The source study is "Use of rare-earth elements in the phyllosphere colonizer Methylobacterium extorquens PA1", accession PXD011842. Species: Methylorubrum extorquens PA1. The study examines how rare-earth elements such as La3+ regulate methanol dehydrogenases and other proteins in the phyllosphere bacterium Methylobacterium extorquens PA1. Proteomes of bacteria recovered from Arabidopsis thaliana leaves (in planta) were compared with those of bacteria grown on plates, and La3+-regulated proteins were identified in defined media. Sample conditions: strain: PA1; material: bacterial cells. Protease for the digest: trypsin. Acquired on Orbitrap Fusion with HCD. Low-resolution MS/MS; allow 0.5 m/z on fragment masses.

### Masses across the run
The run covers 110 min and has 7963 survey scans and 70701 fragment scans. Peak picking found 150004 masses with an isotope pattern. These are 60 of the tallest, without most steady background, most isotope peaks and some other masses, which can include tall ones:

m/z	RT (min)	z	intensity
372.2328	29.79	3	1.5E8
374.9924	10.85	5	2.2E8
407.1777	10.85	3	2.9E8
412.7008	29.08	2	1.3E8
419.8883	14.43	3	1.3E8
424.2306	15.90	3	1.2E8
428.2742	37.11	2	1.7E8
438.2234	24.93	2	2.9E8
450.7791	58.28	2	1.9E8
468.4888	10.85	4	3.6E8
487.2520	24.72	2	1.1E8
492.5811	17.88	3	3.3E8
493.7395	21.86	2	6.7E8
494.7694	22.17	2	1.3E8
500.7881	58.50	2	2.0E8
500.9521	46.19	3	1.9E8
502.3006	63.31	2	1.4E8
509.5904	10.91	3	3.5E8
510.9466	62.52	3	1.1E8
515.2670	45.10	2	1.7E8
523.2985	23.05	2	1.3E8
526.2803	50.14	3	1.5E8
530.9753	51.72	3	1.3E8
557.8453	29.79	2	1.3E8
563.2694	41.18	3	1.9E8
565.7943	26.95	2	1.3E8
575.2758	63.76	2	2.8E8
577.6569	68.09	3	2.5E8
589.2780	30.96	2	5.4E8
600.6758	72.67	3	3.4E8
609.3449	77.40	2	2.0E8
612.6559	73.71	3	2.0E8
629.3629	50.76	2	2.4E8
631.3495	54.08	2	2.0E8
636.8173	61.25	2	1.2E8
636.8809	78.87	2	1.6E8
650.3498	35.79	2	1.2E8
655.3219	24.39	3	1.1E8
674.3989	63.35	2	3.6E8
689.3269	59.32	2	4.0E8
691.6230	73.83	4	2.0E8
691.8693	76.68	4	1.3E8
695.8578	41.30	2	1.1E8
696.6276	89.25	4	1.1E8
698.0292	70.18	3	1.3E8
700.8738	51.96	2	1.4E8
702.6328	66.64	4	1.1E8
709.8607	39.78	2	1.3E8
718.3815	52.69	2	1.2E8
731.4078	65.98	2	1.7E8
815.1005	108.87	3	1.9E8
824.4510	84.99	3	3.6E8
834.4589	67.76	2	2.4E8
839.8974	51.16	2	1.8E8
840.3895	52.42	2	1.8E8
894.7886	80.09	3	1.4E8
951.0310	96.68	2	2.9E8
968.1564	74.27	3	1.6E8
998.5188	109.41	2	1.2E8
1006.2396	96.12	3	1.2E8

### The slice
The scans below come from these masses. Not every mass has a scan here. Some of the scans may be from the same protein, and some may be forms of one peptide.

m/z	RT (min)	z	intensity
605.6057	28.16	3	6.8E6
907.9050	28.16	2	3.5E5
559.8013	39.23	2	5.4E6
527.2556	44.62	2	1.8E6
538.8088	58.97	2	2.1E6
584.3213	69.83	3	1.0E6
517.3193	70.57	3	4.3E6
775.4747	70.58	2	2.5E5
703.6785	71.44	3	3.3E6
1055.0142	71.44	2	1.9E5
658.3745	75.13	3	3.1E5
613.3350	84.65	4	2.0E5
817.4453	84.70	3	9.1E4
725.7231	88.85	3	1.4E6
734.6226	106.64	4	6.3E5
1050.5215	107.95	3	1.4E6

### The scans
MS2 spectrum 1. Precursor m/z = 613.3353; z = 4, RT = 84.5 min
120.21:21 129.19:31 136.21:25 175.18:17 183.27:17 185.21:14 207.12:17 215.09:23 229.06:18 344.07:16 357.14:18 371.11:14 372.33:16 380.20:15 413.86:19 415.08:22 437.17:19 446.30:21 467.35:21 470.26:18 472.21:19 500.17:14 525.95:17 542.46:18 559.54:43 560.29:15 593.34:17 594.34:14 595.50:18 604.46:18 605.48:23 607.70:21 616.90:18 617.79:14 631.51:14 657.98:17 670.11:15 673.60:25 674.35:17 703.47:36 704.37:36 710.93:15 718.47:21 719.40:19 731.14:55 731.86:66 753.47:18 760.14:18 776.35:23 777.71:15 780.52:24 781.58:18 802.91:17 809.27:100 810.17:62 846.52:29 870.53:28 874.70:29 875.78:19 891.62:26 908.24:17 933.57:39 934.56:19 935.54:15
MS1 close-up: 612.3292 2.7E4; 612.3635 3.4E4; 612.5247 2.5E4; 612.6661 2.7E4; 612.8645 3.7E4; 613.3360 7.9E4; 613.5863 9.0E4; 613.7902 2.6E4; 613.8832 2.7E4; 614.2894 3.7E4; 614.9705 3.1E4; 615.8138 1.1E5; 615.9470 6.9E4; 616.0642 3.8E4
Interpreted peaks: {"175.18": "y1", "718.47": "y6", "846.52": "y7", "933.57": "y8", "467.35": "y8^2", "559.54": "y10^2", "616.90": "y11^2", "673.60": "y12^2", "731.14": "y13^2", "780.52": "y14^2", "809.27": "y15^2", "874.70": "y16^2", "446.30": "b4", "703.47": "b7", "802.91": "b16^2", "604.46": "a6", "934.56": "y8+i"}
Putative peptide: FKAVVSAMGVDLDAISKGELLMR 99%
From: Uncharacterized protein (KEC54_02065, A0AAX3WIG8, Methylorubrum extorquens)

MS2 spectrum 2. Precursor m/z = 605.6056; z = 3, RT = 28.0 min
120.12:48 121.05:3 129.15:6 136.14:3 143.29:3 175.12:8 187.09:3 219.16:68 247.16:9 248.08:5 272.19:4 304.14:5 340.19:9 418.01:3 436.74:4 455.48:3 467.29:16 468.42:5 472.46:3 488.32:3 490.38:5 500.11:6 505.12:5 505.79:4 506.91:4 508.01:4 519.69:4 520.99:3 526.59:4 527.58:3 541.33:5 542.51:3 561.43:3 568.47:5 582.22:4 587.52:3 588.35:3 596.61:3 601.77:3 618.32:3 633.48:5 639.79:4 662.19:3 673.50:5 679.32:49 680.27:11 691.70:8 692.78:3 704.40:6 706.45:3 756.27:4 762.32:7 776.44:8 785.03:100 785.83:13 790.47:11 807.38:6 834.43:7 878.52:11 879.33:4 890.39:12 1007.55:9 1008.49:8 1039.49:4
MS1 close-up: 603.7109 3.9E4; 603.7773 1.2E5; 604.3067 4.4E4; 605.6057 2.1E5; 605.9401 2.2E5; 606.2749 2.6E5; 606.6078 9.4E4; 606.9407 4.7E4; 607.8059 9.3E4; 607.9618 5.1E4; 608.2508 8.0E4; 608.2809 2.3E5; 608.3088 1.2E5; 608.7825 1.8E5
Interpreted peaks: {"175.12": "y1", "467.29": "y3", "582.22": "y4", "679.32": "y5", "340.19": "y5^2", "807.38": "y6", "878.52": "y7", "1007.55": "y8", "568.47": "y9^2", "785.03": "y13^2", "834.43": "y14^2", "247.16": "b2", "219.16": "a2", "790.47": "b7-H2O or y6-NH3", "120.12": "immonium F", "136.14": "immonium Y", "468.42": "y3+i", "879.33": "y7+i"}
Putative peptide: FVGESC(cam)KEAQPDYER 99%
From: Uncharacterized protein (KEC54_02065, A0AAX3WIG8, Methylorubrum extorquens)

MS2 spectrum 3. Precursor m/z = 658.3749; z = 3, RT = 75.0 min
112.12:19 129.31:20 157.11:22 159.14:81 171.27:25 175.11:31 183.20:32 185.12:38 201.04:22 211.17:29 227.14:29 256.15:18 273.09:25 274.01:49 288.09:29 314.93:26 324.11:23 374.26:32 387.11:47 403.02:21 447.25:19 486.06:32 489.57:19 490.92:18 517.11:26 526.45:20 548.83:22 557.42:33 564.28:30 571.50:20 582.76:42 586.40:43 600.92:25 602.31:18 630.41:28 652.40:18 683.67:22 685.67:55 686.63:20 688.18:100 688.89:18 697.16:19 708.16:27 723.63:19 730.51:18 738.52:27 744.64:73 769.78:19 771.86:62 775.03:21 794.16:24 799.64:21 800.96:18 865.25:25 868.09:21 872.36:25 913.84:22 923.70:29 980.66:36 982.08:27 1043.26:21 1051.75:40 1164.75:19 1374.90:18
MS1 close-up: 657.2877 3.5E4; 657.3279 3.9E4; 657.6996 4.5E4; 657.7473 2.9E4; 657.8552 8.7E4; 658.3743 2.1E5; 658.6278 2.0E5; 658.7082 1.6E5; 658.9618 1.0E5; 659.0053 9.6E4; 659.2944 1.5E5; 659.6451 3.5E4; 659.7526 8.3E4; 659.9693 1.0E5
Interpreted peaks: {"489.57": "y5", "923.70": "y9", "980.66": "y10", "490.92": "y10^2", "1051.75": "y11", "1164.75": "y12", "582.76": "y12^2", "1374.90": "y14", "688.18": "y14^2", "744.64": "y15^2", "794.16": "y16^2", "159.14": "b2", "274.01": "b3", "387.11": "b4", "256.15": "b3-H2O", "571.50": "a6", "652.40": "p-H2O^3"}
Putative peptide: ASDLVLPILAGPEHAVAATK 99%
From: SIS domain-containing protein (KEC54_24195, A0AAX3WCW6, Methylorubrum extorquens)

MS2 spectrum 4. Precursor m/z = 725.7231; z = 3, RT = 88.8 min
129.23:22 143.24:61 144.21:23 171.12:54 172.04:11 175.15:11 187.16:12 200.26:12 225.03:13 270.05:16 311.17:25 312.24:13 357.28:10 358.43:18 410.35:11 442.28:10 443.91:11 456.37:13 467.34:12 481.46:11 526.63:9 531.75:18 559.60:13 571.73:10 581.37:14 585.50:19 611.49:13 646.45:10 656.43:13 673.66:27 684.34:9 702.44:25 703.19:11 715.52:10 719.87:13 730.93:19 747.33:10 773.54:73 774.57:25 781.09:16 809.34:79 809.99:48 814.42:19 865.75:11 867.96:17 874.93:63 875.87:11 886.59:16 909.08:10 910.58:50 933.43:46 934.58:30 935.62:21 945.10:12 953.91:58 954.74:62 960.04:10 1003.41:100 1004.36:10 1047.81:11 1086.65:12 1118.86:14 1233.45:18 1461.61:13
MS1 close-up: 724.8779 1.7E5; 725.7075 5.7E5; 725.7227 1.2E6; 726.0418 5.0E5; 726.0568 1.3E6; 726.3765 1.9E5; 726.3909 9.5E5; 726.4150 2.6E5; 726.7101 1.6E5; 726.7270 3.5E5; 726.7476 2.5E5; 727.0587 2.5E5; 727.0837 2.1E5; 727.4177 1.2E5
Compared with scan 1, the neutral mass is about 275.16 Da lighter. Shared peaks include scan 1's y1, y8, y8^2, y10^2, y12^2, y13^2, y15^2 and y16^2. Shifted by that mass: scan 1's b4 to 171.12 (b2 here).
Interpreted peaks: {"175.15": "y1", "933.43": "y8", "467.34": "y8^2", "559.60": "y10^2", "673.66": "y12^2", "730.93": "y13^2", "809.34": "y15^2", "874.93": "y16^2", "953.91": "y18^2", "1003.41": "y19^2", "702.44": "y20^3", "171.12": "b2", "270.05": "b3", "357.28": "b4", "715.52": "b8", "410.35": "b5-H2O", "656.43": "b14-H2O^2", "143.24": "a2", "719.87": "p-H2O^3", "934.58": "y8+i"}
Putative peptide: AVVSAMGVDLDAISKGELLMR 99%
From: Uncharacterized protein (KEC54_02065, A0AAX3WIG8, Methylorubrum extorquens)

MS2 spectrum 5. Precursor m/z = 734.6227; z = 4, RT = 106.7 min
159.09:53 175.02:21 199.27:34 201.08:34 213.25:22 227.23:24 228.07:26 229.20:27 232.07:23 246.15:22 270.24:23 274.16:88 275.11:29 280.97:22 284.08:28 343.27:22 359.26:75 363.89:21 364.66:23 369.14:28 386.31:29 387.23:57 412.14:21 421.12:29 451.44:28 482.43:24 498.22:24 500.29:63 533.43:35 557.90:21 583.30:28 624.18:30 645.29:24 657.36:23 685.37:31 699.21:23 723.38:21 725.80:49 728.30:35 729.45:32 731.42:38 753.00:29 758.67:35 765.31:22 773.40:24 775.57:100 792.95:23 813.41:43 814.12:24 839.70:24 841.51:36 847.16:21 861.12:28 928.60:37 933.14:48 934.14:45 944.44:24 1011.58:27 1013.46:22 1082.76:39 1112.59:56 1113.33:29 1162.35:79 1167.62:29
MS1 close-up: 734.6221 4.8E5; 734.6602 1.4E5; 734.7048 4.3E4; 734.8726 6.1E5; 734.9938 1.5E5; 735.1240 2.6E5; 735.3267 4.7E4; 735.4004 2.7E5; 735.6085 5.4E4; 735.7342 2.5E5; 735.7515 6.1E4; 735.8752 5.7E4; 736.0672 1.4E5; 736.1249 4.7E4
Interpreted peaks: {"175.02": "y1", "369.14": "y3", "498.22": "y4", "728.30": "y6", "364.66": "y6^2", "841.51": "y7", "1011.58": "y9", "933.14": "y17^2", "1112.59": "y20^2", "159.09": "b2", "274.16": "b3", "387.23": "b4", "500.29": "b5", "246.15": "a3", "1162.35": "b22^2 or y21^2"}
Putative peptide: SADILIVDDEADIRDLVAGILDDEGHR 99%
From: Two component, sigma54 specific, transcriptional regulator, Fis family (Mchl_3050, B7KRF2, Methylorubrum extorquens)

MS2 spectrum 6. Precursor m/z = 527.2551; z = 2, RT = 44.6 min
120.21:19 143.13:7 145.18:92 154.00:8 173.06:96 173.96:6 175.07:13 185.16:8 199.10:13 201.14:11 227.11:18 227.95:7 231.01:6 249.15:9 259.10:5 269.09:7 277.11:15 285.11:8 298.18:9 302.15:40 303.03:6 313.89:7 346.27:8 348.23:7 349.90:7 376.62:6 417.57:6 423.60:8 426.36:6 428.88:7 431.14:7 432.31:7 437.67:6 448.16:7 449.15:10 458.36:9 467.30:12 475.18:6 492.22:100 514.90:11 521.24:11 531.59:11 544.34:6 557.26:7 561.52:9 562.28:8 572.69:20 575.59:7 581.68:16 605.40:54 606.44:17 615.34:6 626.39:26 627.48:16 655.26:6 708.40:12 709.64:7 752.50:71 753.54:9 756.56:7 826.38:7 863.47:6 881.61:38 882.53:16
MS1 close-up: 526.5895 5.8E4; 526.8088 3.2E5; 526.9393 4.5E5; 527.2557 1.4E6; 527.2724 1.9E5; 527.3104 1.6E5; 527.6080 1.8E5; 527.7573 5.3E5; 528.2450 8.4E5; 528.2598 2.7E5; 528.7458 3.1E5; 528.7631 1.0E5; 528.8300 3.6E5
Interpreted peaks: {"175.07": "y1", "492.22": "y4", "605.40": "y5", "752.50": "y6", "881.61": "y7", "173.06": "b2", "302.15": "b3", "449.15": "b4", "475.18": "y4-NH3", "863.47": "y7-H2O", "431.14": "b4-H2O", "544.34": "b5-H2O", "145.18": "a2", "120.21": "immonium F", "606.44": "y5+i", "753.54": "y6+i", "882.53": "y7+i"}
Putative peptide: TAEFIGMER 99%
From: Two component, sigma54 specific, transcriptional regulator, Fis family (Mchl_3050, B7KRF2, Methylorubrum extorquens)

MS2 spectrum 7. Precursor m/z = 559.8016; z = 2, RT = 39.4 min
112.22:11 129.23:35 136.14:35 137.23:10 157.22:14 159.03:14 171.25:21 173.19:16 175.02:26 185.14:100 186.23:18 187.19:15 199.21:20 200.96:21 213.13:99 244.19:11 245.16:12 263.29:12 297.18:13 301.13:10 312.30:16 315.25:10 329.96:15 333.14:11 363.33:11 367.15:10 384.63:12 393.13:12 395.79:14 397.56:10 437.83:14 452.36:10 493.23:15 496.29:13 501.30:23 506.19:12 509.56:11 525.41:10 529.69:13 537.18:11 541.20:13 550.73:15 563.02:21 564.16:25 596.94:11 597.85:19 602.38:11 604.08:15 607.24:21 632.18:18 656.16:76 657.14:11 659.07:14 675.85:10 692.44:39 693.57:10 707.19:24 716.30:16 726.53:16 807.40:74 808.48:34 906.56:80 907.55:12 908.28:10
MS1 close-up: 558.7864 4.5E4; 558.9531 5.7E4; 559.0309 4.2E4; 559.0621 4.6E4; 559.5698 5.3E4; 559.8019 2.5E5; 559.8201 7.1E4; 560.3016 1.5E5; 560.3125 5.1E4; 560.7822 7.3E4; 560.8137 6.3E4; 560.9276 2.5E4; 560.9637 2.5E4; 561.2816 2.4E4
Interpreted peaks: {"175.02": "y1", "564.16": "y4", "692.44": "y5", "807.40": "y6", "906.56": "y7", "213.13": "b2", "312.30": "b3", "157.22": "y1-H2O", "185.14": "a2", "550.73": "p-H2O^2", "693.57": "y5+i", "808.48": "y6+i", "907.55": "y7+i"}
Putative peptide: VLVDQNFQR 99%
From: Two component, sigma54 specific, transcriptional regulator, Fis family (Mchl_3050, B7KRF2, Methylorubrum extorquens)

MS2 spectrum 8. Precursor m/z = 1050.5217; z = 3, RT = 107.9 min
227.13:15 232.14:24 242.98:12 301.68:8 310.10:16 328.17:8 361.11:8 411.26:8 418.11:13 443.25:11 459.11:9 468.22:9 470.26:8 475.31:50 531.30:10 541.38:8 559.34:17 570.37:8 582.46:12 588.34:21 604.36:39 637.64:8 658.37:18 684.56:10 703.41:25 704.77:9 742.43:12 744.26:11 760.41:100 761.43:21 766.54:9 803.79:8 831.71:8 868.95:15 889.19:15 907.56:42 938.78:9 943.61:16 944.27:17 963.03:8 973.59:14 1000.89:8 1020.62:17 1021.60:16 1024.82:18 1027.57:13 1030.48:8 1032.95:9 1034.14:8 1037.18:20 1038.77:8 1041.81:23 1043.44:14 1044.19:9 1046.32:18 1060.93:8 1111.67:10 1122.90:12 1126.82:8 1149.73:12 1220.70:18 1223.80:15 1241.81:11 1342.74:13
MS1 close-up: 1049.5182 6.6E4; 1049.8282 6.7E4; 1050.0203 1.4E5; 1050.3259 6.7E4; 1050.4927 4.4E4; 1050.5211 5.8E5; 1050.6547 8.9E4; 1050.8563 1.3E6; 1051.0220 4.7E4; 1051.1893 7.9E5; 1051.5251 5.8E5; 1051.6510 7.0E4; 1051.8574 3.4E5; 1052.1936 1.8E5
Interpreted peaks: {"232.14": "y2", "361.11": "y3", "475.31": "y5", "604.36": "y6", "703.41": "y7", "760.41": "y8", "907.56": "y9", "1020.62": "y10", "1149.73": "y11", "1220.70": "y12", "559.34": "b6", "658.37": "b7", "1027.57": "b11", "1241.81": "b13", "1342.74": "b14", "1000.89": "b20^2", "742.43": "y8-H2O", "541.38": "b6-H2O", "1111.67": "b12-NH3", "1223.80": "b13-H2O", "761.43": "y8+i"}
Putative peptide: ASGPFVVINAATITPETMEAELFGVEGGEGR 99%
From: Two component, sigma54 specific, transcriptional regulator, Fis family (Mchl_3050, B7KRF2, Methylorubrum extorquens)

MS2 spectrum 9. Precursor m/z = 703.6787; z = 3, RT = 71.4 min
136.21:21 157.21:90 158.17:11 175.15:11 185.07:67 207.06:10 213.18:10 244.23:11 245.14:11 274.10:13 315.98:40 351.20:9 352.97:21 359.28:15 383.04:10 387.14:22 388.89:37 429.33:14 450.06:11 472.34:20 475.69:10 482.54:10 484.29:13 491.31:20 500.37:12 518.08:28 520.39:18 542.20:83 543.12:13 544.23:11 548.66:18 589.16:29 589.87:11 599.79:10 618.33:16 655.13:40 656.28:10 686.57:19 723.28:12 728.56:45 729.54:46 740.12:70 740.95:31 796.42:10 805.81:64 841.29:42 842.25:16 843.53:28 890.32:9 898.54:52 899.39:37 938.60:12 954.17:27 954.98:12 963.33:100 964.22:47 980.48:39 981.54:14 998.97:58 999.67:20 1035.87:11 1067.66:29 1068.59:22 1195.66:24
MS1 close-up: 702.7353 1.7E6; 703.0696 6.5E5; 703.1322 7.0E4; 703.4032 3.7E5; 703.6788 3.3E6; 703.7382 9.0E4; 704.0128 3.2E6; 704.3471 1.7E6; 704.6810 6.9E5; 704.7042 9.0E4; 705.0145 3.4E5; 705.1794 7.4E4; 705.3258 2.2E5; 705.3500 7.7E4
Interpreted peaks: {"175.15": "y1", "274.10": "y2", "542.20": "y5", "728.56": "y6", "843.53": "y7", "980.48": "y8", "1067.66": "y9", "1195.66": "y10", "655.13": "y11^2", "740.12": "y13^2", "805.81": "y14^2", "841.29": "y15^2", "898.54": "y16^2", "963.33": "y17^2", "185.07": "b2", "429.33": "b4", "500.37": "b5", "954.17": "y17-H2O^2", "472.34": "a5", "157.21": "a2 or y1-H2O", "543.12": "y5+i", "981.54": "y8+i", "1068.59": "y9+i"}
Putative peptide: IAEDAMAVLQSHDWPGNVR 99%
From: Two component, sigma54 specific, transcriptional regulator, Fis family (Mchl_3050, B7KRF2, Methylorubrum extorquens)

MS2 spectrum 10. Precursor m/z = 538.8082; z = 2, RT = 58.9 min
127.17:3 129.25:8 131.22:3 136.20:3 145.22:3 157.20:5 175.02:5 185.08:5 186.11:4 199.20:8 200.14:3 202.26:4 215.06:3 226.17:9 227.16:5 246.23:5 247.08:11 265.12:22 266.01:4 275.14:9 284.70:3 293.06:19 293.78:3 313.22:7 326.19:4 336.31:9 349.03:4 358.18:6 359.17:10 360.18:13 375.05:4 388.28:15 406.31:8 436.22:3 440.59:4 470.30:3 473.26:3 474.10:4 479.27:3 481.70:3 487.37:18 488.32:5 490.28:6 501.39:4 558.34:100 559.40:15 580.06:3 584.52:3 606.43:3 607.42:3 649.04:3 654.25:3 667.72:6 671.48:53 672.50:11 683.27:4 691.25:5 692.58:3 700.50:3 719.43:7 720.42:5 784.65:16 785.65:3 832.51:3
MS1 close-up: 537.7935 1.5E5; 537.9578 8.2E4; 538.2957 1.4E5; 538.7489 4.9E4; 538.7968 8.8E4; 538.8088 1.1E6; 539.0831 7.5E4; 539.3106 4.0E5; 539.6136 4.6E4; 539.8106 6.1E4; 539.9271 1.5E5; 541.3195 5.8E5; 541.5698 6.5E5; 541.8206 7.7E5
Interpreted peaks: {"246.23": "y2", "359.17": "y3", "487.37": "y4", "558.34": "y5", "671.48": "y6", "336.31": "y6^2", "784.65": "y7", "293.06": "b2", "406.31": "b3", "157.20": "y1-H2O", "470.30": "y4-NH3", "275.14": "b2-H2O", "388.28": "b3-H2O", "501.39": "b4-H2O", "700.50": "b6-H2O", "265.12": "a2", "136.20": "immonium Y", "488.32": "y4+i", "559.40": "y5+i", "672.50": "y6+i", "785.65": "y7+i"}
Putative peptide: EYLIAQIAR 99%
From: Two component, sigma54 specific, transcriptional regulator, Fis family (Mchl_3050, B7KRF2, Methylorubrum extorquens)

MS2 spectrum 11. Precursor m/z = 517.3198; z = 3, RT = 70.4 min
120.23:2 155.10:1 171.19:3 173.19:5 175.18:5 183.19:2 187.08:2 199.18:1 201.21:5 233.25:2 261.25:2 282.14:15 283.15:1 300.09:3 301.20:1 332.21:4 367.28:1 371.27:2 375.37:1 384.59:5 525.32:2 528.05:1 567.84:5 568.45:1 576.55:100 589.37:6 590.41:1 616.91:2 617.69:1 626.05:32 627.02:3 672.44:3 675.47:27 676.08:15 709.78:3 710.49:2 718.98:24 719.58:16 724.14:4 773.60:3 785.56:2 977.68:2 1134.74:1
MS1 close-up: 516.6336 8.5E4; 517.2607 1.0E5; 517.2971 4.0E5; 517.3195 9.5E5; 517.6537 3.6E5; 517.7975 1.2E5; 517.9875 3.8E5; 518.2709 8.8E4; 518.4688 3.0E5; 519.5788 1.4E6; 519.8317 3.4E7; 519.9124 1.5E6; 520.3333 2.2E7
Interpreted peaks: {"175.18": "y1", "672.44": "y6", "785.56": "y7", "576.55": "y10^2", "626.05": "y11^2", "675.47": "y12^2", "718.98": "y13^2", "201.21": "b2", "300.09": "b3", "183.19": "b2-H2O", "282.14": "b3-H2O", "173.19": "a2", "371.27": "a4"}
Putative peptide: LSVVPIRIPSLAER 99%
From: Two component, sigma54 specific, transcriptional regulator, Fis family (Mchl_3050, B7KRF2, Methylorubrum extorquens)

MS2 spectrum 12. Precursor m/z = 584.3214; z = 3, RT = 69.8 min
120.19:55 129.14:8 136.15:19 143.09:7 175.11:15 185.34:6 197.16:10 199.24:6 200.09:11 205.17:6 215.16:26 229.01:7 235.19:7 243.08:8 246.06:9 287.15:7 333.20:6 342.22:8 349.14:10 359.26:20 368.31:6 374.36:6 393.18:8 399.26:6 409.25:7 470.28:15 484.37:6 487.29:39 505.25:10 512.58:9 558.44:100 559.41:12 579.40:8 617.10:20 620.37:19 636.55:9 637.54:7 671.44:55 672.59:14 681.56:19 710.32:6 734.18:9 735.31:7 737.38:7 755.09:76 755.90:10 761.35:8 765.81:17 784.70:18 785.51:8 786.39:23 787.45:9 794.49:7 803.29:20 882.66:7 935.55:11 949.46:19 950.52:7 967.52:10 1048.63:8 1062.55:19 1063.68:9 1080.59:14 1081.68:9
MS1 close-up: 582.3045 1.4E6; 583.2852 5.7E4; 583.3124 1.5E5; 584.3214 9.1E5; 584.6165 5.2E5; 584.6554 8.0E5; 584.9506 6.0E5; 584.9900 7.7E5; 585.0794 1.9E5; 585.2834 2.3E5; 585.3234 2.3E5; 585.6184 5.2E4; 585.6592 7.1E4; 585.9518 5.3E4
Relative to scan 10, the neutral mass is about 674.34 Da heavier. Recurring here: scan 10's y2, y3, y4, y5 and y6. Shifted by that mass: scan 10's b2 to 967.52 (b7 here), b3 to 1080.59 (b8 here).
Interpreted peaks: {"175.11": "y1", "246.06": "y2", "359.26": "y3", "487.29": "y4", "558.44": "y5", "671.44": "y6", "617.10": "y10^2", "681.56": "y11^2", "755.09": "y12^2", "243.08": "b2", "967.52": "b7", "484.37": "b7^2", "1080.59": "b8", "342.22": "y3-NH3", "470.28": "y4-NH3", "786.39": "b6-H2O", "949.46": "b7-H2O", "1062.55": "b8-H2O", "215.16": "a2", "120.19": "immonium F", "136.15": "immonium Y", "559.41": "y5+i", "672.59": "y6+i", "787.45": "b6-H2O+i", "950.52": "b7-H2O+i", "1063.68": "b8-H2O+i", "1081.68": "b8+i"}
Putative peptide: EIFEREYLIAQIAR 99%
From: Two component, sigma54 specific, transcriptional regulator, Fis family (Mchl_3050, B7KRF2, Methylorubrum extorquens)

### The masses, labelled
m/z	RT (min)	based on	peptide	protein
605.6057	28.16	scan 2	FVGESC(cam)KEAQPDYER	Uncharacterized protein (A0AAX3WIG8)
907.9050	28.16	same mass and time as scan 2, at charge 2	FVGESC(cam)KEAQPDYER	Uncharacterized protein (A0AAX3WIG8)
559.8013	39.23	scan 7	VLVDQNFQR	Two component, sigma54 specific, transcriptional regulator, Fis family (B7KRF2)
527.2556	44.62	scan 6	TAEFIGMER	Two component, sigma54 specific, transcriptional regulator, Fis family (B7KRF2)
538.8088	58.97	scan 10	EYLIAQIAR	Two component, sigma54 specific, transcriptional regulator, Fis family (B7KRF2)
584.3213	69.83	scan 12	EIFEREYLIAQIAR	Two component, sigma54 specific, transcriptional regulator, Fis family (B7KRF2)
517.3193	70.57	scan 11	LSVVPIRIPSLAER	Two component, sigma54 specific, transcriptional regulator, Fis family (B7KRF2)
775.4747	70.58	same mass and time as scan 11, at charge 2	LSVVPIRIPSLAER	Two component, sigma54 specific, transcriptional regulator, Fis family (B7KRF2)
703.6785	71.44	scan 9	IAEDAMAVLQSHDWPGNVR	Two component, sigma54 specific, transcriptional regulator, Fis family (B7KRF2)
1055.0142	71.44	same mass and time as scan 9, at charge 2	IAEDAMAVLQSHDWPGNVR	Two component, sigma54 specific, transcriptional regulator, Fis family (B7KRF2)
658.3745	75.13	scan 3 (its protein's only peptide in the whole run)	ASDLVLPILAGPEHAVAATK	SIS domain-containing protein (A0AAX3WCW6) (rests on one peptide)
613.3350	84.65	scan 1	FKAVVSAMGVDLDAISKGELLMR	Uncharacterized protein (A0AAX3WIG8)
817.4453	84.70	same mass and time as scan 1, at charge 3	FKAVVSAMGVDLDAISKGELLMR	Uncharacterized protein (A0AAX3WIG8)
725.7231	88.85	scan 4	AVVSAMGVDLDAISKGELLMR	Uncharacterized protein (A0AAX3WIG8)
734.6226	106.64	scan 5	SADILIVDDEADIRDLVAGILDDEGHR	Two component, sigma54 specific, transcriptional regulator, Fis family (B7KRF2)
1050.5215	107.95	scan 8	ASGPFVVINAATITPETMEAELFGVEGGEGR	Two component, sigma54 specific, transcriptional regulator, Fis family (B7KRF2)

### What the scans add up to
- Scans 1, 2 and 4: 3 peptides of Uncharacterized protein (KEC54_02065, A0AAX3WIG8, Methylorubrum extorquens). These scans cover residues 73-110 of its 149 residues.
- Scans 5, 6, 7, 8, 9, 10, 11 and 12: 8 peptides of Two component, sigma54 specific, transcriptional regulator, Fis family (Mchl_3050, B7KRF2, Methylorubrum extorquens). These scans cover residues 2-28, 190-220, 254-262, 300-313, 339-357, 413-426 and 434-442 of its 456 residues.